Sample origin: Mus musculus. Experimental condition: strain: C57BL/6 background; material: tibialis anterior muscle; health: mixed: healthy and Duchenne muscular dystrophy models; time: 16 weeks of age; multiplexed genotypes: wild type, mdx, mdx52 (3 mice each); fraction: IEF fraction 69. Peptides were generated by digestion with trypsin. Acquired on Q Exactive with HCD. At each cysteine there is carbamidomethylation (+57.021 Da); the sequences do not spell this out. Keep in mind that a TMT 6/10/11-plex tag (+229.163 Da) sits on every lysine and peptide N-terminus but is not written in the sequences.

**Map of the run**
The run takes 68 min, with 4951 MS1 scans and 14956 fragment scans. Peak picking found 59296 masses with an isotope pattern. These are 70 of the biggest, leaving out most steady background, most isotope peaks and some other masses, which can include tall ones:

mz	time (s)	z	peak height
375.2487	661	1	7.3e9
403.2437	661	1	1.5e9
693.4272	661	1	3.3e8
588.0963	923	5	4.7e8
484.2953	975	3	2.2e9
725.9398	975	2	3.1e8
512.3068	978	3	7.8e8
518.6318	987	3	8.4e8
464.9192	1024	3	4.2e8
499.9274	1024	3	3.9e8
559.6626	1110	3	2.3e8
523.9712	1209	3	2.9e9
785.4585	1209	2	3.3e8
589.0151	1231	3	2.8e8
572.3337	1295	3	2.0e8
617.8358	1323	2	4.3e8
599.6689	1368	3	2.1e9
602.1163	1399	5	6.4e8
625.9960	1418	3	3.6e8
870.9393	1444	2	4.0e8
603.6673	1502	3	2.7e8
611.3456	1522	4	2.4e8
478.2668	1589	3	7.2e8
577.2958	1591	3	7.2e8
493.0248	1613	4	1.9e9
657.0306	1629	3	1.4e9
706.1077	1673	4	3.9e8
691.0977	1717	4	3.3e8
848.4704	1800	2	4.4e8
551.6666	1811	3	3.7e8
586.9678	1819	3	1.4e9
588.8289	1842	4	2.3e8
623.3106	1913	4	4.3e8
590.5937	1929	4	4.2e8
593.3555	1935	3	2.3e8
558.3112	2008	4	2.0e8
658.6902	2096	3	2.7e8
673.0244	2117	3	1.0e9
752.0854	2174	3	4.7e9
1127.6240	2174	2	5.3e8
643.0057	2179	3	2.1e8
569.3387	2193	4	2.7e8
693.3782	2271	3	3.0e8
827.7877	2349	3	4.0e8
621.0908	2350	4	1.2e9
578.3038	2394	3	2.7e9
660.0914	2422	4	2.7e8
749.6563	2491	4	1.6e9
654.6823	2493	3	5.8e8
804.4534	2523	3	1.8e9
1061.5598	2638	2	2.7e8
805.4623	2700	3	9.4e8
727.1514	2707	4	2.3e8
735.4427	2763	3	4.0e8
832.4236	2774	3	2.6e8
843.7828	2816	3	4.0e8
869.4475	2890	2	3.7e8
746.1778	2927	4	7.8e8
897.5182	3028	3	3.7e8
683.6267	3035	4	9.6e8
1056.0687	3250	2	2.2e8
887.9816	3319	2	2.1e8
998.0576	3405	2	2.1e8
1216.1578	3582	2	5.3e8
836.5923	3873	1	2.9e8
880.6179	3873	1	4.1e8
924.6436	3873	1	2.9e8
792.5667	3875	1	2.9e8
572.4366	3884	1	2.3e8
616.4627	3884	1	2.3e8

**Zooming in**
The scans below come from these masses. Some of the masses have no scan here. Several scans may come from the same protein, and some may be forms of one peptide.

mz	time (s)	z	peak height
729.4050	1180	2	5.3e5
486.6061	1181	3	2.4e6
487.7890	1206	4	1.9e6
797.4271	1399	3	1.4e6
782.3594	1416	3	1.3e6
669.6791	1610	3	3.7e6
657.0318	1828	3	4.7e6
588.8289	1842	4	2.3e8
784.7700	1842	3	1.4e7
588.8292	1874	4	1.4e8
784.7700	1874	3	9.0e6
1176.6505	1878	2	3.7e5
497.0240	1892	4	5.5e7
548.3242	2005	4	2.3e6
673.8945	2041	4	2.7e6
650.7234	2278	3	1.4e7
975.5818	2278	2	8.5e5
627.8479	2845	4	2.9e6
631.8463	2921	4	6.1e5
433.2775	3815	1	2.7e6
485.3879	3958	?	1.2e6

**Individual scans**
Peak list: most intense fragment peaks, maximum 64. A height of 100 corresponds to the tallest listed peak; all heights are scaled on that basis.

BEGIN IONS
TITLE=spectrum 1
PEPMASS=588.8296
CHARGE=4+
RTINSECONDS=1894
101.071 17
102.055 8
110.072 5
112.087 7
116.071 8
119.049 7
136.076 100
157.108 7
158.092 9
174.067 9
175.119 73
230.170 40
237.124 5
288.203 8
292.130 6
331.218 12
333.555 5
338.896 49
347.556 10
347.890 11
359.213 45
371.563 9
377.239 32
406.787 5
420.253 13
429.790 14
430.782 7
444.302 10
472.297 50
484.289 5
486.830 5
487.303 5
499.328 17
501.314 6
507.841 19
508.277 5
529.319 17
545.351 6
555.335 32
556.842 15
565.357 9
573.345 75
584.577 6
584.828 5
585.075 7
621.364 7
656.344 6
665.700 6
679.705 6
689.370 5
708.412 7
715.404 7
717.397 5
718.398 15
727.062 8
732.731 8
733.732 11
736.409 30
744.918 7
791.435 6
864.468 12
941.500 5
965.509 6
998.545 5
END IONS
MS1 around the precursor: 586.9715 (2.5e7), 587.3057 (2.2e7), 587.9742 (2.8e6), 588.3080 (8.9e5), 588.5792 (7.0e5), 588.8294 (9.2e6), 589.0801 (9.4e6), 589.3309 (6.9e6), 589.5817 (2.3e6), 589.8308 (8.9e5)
Sequence: ELTYQTEEDRKNVLR [99%]
Fragment assignments: 175.119: y1 +R | 288.203: y2 +L | 501.314: y4 +NV | 429.790: y5++ +K | 507.841: y6++ +R | 338.896: y6+++ | 565.357: y7++ +D | 377.239: y7+++ | 420.253: y8+++ +E | 744.918: y10++ +TE | 359.213: b1 +E | 472.297: b2 +L | 573.345: b3 +T | 736.409: b4 +Y | 864.468: b5 +Q | 965.509: b6 +T | 157.108: y1-H2O | 158.092: y1-NH3 | 484.289: y4-NH3 | 499.328: y6-NH3++ | 556.842: y7-NH3++ | 621.364: y8-NH3++ | 555.335: b3-H2O | 718.398: b4-H2O | 331.218: a1 | 444.302: a2 | 545.351: a3 | 708.412: a4 | 584.577: p-NH3++++ | 292.130: int(YQ) | 101.071: Imm-Q | 102.055: Imm-E | 112.087: Imm-R-NH3 | 136.076: Imm-Y | 230.170: tag ion | 584.828: p-NH3++++ iso1 | 585.075: p-NH3++++ iso2

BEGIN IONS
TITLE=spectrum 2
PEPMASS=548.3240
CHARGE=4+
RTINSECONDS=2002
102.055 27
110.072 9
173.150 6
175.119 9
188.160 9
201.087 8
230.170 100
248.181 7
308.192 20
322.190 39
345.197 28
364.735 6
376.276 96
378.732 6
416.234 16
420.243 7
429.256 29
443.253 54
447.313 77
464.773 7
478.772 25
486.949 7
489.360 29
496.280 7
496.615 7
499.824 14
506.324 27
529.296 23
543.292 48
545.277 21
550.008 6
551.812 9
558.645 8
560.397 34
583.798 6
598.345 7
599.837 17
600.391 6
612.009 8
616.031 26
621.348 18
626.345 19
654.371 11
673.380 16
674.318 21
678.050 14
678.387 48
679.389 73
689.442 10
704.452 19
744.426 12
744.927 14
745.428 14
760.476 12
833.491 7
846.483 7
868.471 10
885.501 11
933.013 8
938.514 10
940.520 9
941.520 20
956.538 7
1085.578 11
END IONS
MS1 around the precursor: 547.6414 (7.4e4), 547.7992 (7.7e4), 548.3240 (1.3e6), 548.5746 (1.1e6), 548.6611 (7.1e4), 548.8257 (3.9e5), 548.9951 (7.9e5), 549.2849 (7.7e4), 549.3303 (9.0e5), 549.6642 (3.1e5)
Sequence: DAEEAKRVESQLK [99%]
Fragment assignments: 376.276: y1 +K | 489.360: y2 +L | 704.452: y4 +SQ | 833.491: y5 +E | 506.324: y9+++ | 616.031: y12+++ +AEE | 345.197: b1 +D | 416.234: b2 +A | 545.277: b3 +E | 674.318: b4 +E | 551.812: b6++ +AK | 420.243: b7+++ +R | 679.389: b8++ +V | 496.280: b9+++ +E | 600.391: y3-NH3 | 1085.578: b6-NH3 | 543.292: b6-NH3++ | 621.348: b7-NH3++ | 102.055: Imm-E | 230.170: tag ion | 496.615: b9+++ iso1
Further peaks fit a co-eluting peptide: RQELEAELAK (3+, m/z 548.99): 447.313: y2 | 560.397: y3 | 689.442: y4 | 760.476: y5 | 885.501: b5 | 956.538: b6

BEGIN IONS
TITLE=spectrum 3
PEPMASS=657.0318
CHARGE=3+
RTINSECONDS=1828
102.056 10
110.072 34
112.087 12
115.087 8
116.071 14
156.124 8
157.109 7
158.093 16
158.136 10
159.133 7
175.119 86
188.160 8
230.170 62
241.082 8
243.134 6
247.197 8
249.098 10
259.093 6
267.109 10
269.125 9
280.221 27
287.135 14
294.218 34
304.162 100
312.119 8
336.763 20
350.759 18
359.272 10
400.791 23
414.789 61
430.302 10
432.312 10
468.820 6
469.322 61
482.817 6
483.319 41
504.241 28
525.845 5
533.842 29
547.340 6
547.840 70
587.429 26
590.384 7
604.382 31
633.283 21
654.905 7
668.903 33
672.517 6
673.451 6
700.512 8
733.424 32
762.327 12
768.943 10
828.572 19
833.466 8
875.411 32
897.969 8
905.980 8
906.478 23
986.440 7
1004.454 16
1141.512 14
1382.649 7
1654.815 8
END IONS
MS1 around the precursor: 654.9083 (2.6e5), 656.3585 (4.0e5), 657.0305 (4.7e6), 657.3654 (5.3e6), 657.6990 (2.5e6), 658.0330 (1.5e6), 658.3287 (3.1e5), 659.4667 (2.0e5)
Sequence: KIQHELEEAEER [50%]; KLQHELEEAEER [50%]
The I/L forms fit the peaks equally well.
Fragment assignments (first sequence): 175.119: y1 +R | 304.162: y2 +E | 504.241: y4 +AE | 633.283: y5 +E | 762.327: y6 +E | 875.411: y7 +L | 1004.454: y8 +E | 1141.512: y9 +H | 1382.649: y11 +IQ | 587.429: b1 +K | 294.218: b1++ | 700.512: b2 +I | 350.759: b2++ | 828.572: b3 +Q | 414.789: b3++ | 483.319: b4++ +H | 547.840: b5++ +E | 604.382: b6++ +L | 668.903: b7++ +E | 733.424: b8++ +E | 768.943: b9++ +A | 833.466: b10++ +E | 157.109: y1-H2O | 158.093: y1-NH3 | 287.135: y2-NH3 | 986.440: y8-H2O | 672.517: a2 | 241.082: int(EE-H2O) | 243.134: int(EL) | 249.098: int(HE-H2O) | 259.093: int(EE) | 267.109: int(HE) | 102.056: Imm-E | 110.072: Imm-H | 112.087: Imm-R-NH3 | 230.170: tag ion

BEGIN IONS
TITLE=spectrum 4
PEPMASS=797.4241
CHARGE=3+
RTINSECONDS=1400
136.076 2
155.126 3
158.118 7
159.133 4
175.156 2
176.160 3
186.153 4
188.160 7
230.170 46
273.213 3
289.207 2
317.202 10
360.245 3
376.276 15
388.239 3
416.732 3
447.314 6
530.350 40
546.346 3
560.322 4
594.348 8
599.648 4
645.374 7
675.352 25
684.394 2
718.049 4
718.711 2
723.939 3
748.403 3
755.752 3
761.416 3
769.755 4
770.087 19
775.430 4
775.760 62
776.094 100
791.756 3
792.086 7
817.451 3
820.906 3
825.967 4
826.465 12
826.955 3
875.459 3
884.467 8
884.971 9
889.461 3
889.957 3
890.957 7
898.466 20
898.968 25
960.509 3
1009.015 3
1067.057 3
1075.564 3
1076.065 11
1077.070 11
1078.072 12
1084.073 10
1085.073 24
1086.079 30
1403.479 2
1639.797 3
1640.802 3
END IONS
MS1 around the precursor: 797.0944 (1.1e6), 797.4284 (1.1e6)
Sequence: SATADREFSKEDM[+15.9949]AK as its M+1 isotope [90%]
Fragment assignments: 376.276: y1 +K | 447.314: y2 +A | 594.348: y3 +M[+15.9949] | 317.202: b1 +S | 388.239: b2 +A | 560.322: b4 +TA | 675.352: b5 +D | 898.466: b12++ | 530.350: y3-CH4SO | 645.374: y4-CH4SO | 889.461: b12-H2O++ | 889.957: b12-NH3++ | 289.207: a1 | 360.245: a2 | 775.760: p-CH4SO+++ | 230.170: tag ion | 776.094: p-CH4SO+++ iso1 | 898.968: b12++ iso1

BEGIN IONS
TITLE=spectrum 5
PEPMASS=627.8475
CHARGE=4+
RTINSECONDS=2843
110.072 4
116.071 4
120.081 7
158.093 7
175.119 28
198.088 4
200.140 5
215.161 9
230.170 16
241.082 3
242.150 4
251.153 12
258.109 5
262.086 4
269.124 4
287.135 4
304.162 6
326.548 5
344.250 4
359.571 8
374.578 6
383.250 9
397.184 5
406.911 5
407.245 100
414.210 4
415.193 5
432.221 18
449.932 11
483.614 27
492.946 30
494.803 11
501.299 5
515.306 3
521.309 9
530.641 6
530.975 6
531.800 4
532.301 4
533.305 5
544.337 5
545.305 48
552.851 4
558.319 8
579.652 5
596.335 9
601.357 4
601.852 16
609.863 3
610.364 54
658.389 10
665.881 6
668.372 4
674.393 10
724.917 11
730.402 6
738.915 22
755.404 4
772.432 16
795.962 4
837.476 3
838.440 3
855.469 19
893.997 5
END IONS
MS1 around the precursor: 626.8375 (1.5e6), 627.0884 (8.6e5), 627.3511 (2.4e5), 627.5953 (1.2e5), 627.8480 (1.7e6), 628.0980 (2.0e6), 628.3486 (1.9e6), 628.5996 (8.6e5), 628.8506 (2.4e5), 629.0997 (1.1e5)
Sequence: RDFKVDQEIM[+15.9949]NIIQER [99%]
Fragment assignments: 175.119: y1 +R | 304.162: y2 +E | 432.221: y3 +Q | 545.305: y4 +I | 658.389: y5 +I | 772.432: y6 +N | 501.299: b2 +RD | 251.153: b2++ | 552.851: b5++ +FKV | 610.364: b6++ +D | 407.245: b6+++ | 674.393: b7++ +Q | 449.932: b7+++ | 738.915: b8++ +E | 492.946: b8+++ | 530.641: b9+++ +I | 579.652: b10+++ +M[+15.9949] | 158.093: y1-NH3 | 287.135: y2-NH3 | 414.210: y3-H2O | 415.193: y3-NH3 | 755.404: y6-NH3 | 855.469: y7-CH4SO | 242.150: b2-H2O++ | 494.803: b4-NH3++ | 544.337: b5-NH3++ | 601.357: b6-H2O++ | 601.852: b6-NH3++ | 665.881: b7-NH3++ | 730.402: b8-NH3++ | 258.109: int(QE) | 262.086: int(M[+15.9949]N) | 120.081: Imm-F | 230.170: tag ion | 530.975: b9+++ iso1

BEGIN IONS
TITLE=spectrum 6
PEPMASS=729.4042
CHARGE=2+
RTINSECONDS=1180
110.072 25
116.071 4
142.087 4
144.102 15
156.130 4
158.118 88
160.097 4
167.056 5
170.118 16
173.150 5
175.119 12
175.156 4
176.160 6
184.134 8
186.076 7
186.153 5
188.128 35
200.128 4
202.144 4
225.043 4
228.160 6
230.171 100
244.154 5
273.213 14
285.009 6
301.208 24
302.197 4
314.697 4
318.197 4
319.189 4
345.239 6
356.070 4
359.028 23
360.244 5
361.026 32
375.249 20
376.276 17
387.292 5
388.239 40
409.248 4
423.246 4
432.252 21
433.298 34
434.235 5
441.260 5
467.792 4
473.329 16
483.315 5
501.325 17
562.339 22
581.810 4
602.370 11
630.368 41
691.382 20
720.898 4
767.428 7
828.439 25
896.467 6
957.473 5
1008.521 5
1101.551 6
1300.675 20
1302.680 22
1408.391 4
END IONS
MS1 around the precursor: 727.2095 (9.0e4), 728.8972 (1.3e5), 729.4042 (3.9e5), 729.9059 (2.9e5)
Sequence: ASLEHEEGK [99%]
Fragment assignments: 376.276: y1 +K | 433.298: y2 +G | 562.339: y3 +E | 691.382: y4 +E | 828.439: y5 +H | 957.473: y6 +E | 301.208: b1 +A | 388.239: b2 +S | 501.325: b3 +L | 630.368: b4 +E | 767.428: b5 +H | 896.467: b6 +E | 483.315: b3-H2O | 273.213: a1 | 360.244: a2 | 473.329: a3 | 602.370: a4 | 720.898: p-NH3++ | 110.072: Imm-H | 230.171: tag ion

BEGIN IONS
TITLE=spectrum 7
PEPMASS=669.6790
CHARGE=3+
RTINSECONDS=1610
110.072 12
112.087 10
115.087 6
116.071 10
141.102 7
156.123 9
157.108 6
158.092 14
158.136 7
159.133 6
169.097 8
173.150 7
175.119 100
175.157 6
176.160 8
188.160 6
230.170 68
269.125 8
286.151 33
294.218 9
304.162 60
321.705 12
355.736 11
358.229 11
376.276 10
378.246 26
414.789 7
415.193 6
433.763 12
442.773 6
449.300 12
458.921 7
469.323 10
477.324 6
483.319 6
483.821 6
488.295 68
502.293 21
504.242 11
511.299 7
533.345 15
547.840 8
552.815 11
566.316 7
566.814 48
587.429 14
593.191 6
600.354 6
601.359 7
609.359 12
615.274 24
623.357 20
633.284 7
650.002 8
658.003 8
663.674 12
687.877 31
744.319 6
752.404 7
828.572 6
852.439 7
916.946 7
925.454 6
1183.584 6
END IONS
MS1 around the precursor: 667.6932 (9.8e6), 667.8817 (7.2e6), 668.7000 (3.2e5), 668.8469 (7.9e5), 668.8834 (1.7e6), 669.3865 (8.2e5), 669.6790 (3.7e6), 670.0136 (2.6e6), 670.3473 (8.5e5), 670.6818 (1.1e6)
Sequence: KIQHELEEAEER plus a calcium ion in place of two protons (+37.947 Da), site not determined [45%]; KLQHELEEAEER + a calcium ion in place of two protons (+37.947 Da) (site open) [45%]
The I/L forms fit the peaks equally well.
Fragment assignments (first sequence): 175.119: y1 +R | 304.162: y2 +E | 504.242: y4 +AE | 633.284: y5 +E | 587.429: b1 +K | 294.218: b1++ | 828.572: b3 +IQ | 414.789: b3++ | 483.319: b4++ +H | 566.814: b5++ +E[+37.9469] | 623.357: b6++ +L | 687.877: b7++ +E | 752.404: b8++ +E | 852.439: b10++ +AE | 157.108: y1-H2O | 158.092: y1-NH3 | 286.151: y2-H2O | 415.193: y3-H2O | 615.274: y5-H2O | 744.319: y6-H2O | 663.674: p-H2O+++ | 110.072: Imm-H | 112.087: Imm-R-NH3 | 230.170: tag ion | 483.821: b4++ iso1

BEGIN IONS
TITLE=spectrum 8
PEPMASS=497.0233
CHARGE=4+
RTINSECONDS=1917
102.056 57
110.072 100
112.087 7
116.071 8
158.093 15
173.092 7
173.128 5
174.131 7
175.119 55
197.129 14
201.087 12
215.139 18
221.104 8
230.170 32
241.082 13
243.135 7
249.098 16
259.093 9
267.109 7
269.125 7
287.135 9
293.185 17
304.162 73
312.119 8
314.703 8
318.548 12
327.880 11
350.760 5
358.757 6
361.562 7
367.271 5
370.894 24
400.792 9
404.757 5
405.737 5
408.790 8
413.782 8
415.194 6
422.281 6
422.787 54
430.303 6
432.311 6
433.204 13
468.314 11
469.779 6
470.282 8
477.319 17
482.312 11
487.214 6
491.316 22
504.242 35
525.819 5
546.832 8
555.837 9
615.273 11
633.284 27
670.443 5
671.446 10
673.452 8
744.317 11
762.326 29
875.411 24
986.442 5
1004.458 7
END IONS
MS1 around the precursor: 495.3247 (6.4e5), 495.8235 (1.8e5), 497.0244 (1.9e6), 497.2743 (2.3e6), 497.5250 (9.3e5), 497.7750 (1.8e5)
Sequence: KIQH[+15.9949]ELEEAEER [25%]; KLQH[+15.9949]ELEEAEER [25%]; other [50%]
The I/L forms fit the peaks equally well.
Fragment assignments (first sequence): 175.119: y1 +R | 304.162: y2 +E | 433.204: y3 +E | 504.242: y4 +A | 633.284: y5 +E | 762.326: y6 +E | 875.411: y7 +L | 1004.458: y8 +E | 350.760: b2++ +KI | 491.316: b4++ +QH[+15.9949] | 327.880: b4+++ | 555.837: b5++ +E | 370.894: b5+++ | 158.093: y1-NH3 | 287.135: y2-NH3 | 415.194: y3-H2O | 487.214: y4-NH3 | 615.273: y5-H2O | 744.317: y6-H2O | 986.442: y8-H2O | 482.312: b4-H2O++ | 546.832: b5-H2O++ | 173.092: int(EA-CO) | 201.087: int(EA) | 215.139: int(EL-CO) | 241.082: int(EE-H2O) | 243.135: int(EL) | 259.093: int(EE) | 102.056: Imm-E | 110.072: Imm-H | 112.087: Imm-R-NH3 | 230.170: tag ion

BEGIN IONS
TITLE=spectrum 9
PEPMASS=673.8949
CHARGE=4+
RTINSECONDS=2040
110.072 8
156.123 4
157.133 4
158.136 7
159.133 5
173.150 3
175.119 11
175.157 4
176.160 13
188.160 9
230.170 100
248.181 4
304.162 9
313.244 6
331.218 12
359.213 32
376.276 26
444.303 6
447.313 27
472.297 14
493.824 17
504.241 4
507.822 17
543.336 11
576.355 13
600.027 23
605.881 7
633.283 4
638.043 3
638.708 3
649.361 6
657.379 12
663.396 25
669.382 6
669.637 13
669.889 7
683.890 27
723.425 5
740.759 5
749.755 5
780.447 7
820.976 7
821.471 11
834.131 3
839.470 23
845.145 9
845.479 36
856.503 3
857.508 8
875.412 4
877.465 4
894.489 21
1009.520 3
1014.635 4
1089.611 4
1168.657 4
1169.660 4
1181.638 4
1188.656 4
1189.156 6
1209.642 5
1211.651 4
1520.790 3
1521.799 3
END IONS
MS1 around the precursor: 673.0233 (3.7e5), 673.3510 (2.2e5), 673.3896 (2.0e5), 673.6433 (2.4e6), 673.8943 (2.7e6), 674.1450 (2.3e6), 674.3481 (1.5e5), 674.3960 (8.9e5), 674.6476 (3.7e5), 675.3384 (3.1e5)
Sequence: EIANKPVDKDNGFEAK as its M+1 isotope [99%]
Fragment assignments: 376.276: y1 +K | 447.313: y2 +A | 576.355: y3 +E | 723.425: y4 +F | 780.447: y5 +G | 894.489: y6 +N | 1009.520: y7 +D | 683.890: y8++ +K | 839.470: y11++ +PVD | 740.759: y14+++ +ANK | 359.213: b1 +E | 472.297: b2 +I | 543.336: b3 +A | 657.379: b4 +N | 1014.635: b5 +K | 507.822: b5++ | 605.881: b7++ +PV | 663.396: b8++ +D | 600.027: b10+++ +KD | 638.043: b11+++ +N | 877.465: y6-NH3 | 331.218: a1 | 444.303: a2 | 669.382: p-NH3++++ | 230.170: tag ion | 669.637: p-NH3++++ iso1 | 669.889: p-NH3++++ iso2

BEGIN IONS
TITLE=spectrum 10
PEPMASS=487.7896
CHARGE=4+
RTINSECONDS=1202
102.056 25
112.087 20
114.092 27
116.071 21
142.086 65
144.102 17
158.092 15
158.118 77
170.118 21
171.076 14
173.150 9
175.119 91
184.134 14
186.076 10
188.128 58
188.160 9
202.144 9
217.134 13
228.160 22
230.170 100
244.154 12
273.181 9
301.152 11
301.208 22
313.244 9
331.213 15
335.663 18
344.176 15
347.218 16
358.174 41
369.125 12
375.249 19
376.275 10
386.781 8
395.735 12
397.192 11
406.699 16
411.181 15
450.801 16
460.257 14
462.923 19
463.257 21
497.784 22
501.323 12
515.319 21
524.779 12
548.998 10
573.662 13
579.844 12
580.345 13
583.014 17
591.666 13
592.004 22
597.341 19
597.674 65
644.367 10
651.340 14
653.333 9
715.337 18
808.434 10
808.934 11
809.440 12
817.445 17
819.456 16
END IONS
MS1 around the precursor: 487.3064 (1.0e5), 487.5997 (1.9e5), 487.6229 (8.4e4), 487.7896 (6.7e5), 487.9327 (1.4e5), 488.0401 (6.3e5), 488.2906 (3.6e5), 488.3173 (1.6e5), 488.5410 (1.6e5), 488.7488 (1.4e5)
Sequence: ALKEEEEKER [99%]
Fragment assignments: 175.119: y1 +R | 331.213: y3++ +KE | 395.735: y4++ +E | 460.257: y5++ +E | 524.779: y6++ +E | 301.208: b1 +A | 450.801: b4++ +LKE | 515.319: b5++ +E | 579.844: b6++ +E | 644.367: b7++ +E | 548.998: b8+++ +K | 158.092: y1-NH3 | 102.056: Imm-E | 112.087: Imm-R-NH3 | 230.170: tag ion | 580.345: b6++ iso1

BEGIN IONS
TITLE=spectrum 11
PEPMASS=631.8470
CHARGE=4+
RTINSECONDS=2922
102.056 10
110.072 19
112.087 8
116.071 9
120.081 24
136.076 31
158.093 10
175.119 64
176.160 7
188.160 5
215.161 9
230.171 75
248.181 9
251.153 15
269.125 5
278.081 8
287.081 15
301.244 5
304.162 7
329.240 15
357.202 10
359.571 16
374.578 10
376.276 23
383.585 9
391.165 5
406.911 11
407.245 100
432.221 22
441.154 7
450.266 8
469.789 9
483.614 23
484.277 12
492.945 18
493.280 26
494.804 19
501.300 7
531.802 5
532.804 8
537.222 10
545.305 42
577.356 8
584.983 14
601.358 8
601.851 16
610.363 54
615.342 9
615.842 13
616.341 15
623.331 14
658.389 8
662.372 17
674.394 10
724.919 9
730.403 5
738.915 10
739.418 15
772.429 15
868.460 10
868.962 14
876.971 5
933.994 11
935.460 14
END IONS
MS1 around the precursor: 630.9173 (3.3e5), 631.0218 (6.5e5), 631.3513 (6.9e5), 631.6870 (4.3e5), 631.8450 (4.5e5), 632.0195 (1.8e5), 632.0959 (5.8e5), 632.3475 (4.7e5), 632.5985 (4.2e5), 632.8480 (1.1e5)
Against scan 5, this peptide measures about 16.00 Da heavier. Shared peaks include that scan's b8++, b8+++, y1, y2, y3, y4, y5 and y6. Shifted by that mass, divided by the ion's charge: scan 5's b10+++ to 584.983.
Sequence: RDFKVDQEIM[+31.9898]NIIQER [90%]
Fragment assignments: 175.119: y1 +R | 304.162: y2 +E | 432.221: y3 +Q | 545.305: y4 +I | 658.389: y5 +I | 772.429: y6 +N | 935.460: y7 +M[+31.9898] | 501.300: b2 +RD | 251.153: b2++ | 610.363: b6++ | 407.245: b6+++ | 674.394: b7++ +Q | 738.915: b8++ +E | 492.945: b8+++ | 876.971: b10++ +IM[+31.9898] | 584.983: b10+++ | 933.994: b11++ +N | 158.093: y1-NH3 | 494.804: b4-NH3++ | 601.358: b6-H2O++ | 601.851: b6-NH3++ | 730.403: b8-NH3++ | 868.460: b10-NH3++ | 278.081: int(M[+31.9898]N) | 391.165: int(IM[+31.9898]N) | 484.277: int(IIQE) | 102.056: Imm-E | 112.087: Imm-R-NH3 | 120.081: Imm-F | 230.171: tag ion | 493.280: b8+++ iso1 | 739.418: b8++ iso1 | 868.962: b10-NH3++ iso1

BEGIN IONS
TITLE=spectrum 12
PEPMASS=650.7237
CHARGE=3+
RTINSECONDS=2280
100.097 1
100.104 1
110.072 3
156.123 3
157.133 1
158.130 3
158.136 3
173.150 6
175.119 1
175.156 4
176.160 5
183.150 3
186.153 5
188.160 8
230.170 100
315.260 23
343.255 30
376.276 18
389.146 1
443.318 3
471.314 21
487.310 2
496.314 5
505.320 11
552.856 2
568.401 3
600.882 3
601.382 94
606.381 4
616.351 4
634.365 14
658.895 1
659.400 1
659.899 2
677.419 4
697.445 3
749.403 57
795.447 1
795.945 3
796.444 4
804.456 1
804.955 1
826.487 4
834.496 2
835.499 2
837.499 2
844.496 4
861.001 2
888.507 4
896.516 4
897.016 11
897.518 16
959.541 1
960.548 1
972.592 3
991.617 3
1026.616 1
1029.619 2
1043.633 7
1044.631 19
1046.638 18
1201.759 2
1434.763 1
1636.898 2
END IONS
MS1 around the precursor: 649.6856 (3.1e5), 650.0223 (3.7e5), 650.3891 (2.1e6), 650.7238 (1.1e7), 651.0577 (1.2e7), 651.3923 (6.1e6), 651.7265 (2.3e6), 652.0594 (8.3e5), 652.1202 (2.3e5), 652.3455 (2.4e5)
Sequence: IQYDPIKEEK [99%]
Fragment assignments: 376.276: y1 +K | 505.320: y2 +E | 991.617: y4 +KE | 496.314: y4++ | 552.856: y5++ +I | 1201.759: y6 +P | 601.382: y6++ | 804.456: y9++ +QYD | 343.255: b1 +I | 471.314: b2 +Q | 749.403: b4 +YD | 959.541: b6 +PI | 487.310: y2-H2O | 616.351: y3-H2O | 795.447: y9-H2O++ | 795.945: y9-NH3++ | 315.260: a1 | 443.318: a2 | 606.381: a3 | 568.401: int(PIK) | 697.445: int(PIKE) | 826.487: int(PIKEE) | 230.170: tag ion | 796.444: y9-NH3++ iso1 | 804.955: y9++ iso1 | 960.548: b6 iso1

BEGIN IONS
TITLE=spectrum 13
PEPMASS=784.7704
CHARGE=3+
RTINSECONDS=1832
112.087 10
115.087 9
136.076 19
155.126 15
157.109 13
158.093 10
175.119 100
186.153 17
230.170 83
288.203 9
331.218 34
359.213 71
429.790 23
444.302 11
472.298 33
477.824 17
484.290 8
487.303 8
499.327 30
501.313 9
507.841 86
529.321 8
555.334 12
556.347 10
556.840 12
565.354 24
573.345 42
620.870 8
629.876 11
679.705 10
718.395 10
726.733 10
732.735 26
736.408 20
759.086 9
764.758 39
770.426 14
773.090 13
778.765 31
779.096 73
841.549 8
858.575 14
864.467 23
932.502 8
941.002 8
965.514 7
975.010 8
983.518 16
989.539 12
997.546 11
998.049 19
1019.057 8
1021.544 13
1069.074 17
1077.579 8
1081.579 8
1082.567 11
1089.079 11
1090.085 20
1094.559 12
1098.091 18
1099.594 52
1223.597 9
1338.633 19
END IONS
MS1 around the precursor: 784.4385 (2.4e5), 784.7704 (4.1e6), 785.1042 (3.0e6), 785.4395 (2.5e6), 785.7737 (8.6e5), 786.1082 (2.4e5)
Same neutral mass as scan 1, at another charge. Recurring here: scan 1's b5, b6, y1, y2, y4, y5++, y6++ and y7++.
Sequence: ELTYQTEEDRKNVLR [99%]
Fragment assignments: 175.119: y1 +R | 288.203: y2 +L | 501.313: y4 +NV | 858.575: y5 +K | 429.790: y5++ | 507.841: y6++ +R | 565.354: y7++ +D | 629.876: y8++ +E | 941.002: y13++ | 997.546: y14++ +L | 359.213: b1 +E | 472.298: b2 +L | 573.345: b3 +T | 736.408: b4 +Y | 864.467: b5 +Q | 965.514: b6 +T | 1094.559: b7 +E | 1223.597: b8 +E | 1338.633: b9 +D | 983.518: b12++ +RKN | 157.109: y1-H2O | 158.093: y1-NH3 | 484.290: y4-NH3 | 841.549: y5-NH3 | 499.327: y6-NH3++ | 556.347: y7-H2O++ | 556.840: y7-NH3++ | 620.870: y8-H2O++ | 555.334: b3-H2O | 718.395: b4-H2O | 975.010: b12-NH3++ | 331.218: a1 | 444.302: a2 | 778.765: p-H2O+++ | 779.096: p-NH3+++ | 112.087: Imm-R-NH3 | 136.076: Imm-Y | 230.170: tag ion | 998.049: y14++ iso1

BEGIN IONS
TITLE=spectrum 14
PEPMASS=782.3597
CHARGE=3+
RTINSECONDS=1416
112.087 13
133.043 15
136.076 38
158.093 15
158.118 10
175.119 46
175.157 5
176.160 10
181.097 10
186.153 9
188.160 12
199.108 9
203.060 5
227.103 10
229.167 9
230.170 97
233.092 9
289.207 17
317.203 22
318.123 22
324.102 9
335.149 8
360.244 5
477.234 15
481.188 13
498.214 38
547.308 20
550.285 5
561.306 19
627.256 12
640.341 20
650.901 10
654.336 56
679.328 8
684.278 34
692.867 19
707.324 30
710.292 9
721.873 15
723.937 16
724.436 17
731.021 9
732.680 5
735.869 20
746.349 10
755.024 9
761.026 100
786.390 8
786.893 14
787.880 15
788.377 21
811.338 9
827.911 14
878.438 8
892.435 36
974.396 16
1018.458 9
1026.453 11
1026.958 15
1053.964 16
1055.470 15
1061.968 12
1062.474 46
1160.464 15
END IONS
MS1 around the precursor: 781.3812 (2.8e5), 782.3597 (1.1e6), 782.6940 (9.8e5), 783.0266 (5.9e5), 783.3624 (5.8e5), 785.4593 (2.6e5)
Sequence: SCTEGKGEYTM[+15.9949]EYCR [99%]
Fragment assignments: 175.119: y1 +R | 335.149: y2 +C | 498.214: y3 +Y | 627.256: y4 +E | 317.203: b1 +S | 477.234: b2 +C | 707.324: b4 +TE | 561.306: b6++ +GK | 654.336: b8++ +GE | 735.869: b9++ +Y | 786.390: b10++ +T | 158.093: y1-NH3 | 318.123: y2-NH3 | 481.188: y3-NH3 | 710.292: y5-CH4SO | 811.338: y6-CH4SO | 1160.464: y9-CH4SO | 289.207: a1 | 550.285: a3 | 679.328: a4 | 761.026: p-CH4SO+++ | 112.087: Imm-R-NH3 | 133.043: Imm-C(cam) | 136.076: Imm-Y | 230.170: tag ion | 786.893: b10++ iso1

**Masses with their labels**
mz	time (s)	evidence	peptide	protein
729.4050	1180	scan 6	ASLEHEEGK	Myh4 (or a close relative)
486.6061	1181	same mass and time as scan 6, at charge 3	ASLEHEEGK	Myh4 (or a close relative)
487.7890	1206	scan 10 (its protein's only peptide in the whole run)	ALKEEEEKER	Rrm1 (rests on one peptide)
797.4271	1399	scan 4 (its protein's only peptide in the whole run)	SATADREFSKEDM[+15.9949]AK as its M+1 isotope	Pank4 (rests on one peptide)
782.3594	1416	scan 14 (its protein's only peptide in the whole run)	SCTEGKGEYTM[+15.9949]EYCR	Gfm1 (rests on one peptide)
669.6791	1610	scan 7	KIQHELEEAEER + a calcium ion in place of two protons (+37.947 Da) (site open) (I or L uncertain)	Myh4 (or a close relative)
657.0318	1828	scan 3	KIQHELEEAEER (I or L uncertain)	Myh4 (or a close relative)
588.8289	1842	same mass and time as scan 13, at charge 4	ELTYQTEEDRKNVLR	Myh4 (or a close relative)
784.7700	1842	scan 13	ELTYQTEEDRKNVLR	Myh4 (or a close relative)
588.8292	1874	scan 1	ELTYQTEEDRKNVLR	Myh4 (or a close relative)
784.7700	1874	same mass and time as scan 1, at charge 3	ELTYQTEEDRKNVLR	Myh4 (or a close relative)
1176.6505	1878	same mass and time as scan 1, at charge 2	ELTYQTEEDRKNVLR	Myh4 (or a close relative)
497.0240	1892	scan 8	KIQH[+15.9949]ELEEAEER (only a guess)	Myh4 (or a close relative), if the peptide is right
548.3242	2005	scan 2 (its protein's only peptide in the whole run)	DAEEAKRVESQLK	Got2 (rests on one peptide)
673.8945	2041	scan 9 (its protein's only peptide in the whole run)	EIANKPVDKDNGFEAK as its M+1 isotope	Prune2 (rests on one peptide)
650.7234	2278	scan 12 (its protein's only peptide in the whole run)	IQYDPIKEEK	Vps13a (rests on one peptide)
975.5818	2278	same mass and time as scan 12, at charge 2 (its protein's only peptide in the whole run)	IQYDPIKEEK	Vps13a (rests on one peptide)
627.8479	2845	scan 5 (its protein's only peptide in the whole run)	RDFKVDQEIM[+15.9949]NIIQER	Ndufb10 (rests on one peptide)
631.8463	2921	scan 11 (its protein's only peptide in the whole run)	RDFKVDQEIM[+31.9898]NIIQER	Ndufb10 (rests on one peptide)
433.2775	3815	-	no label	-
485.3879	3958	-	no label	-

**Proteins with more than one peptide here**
- Scans 1, 3, 6, 7 and 13: 3 peptides of Myosin-4 (Myh4, Q5SX39). These scans cover residues 1553-1561, 1853-1867 and 1902-1913 of its 1939 residues. Each could also come from a close relative. Scan 8 may belong here too.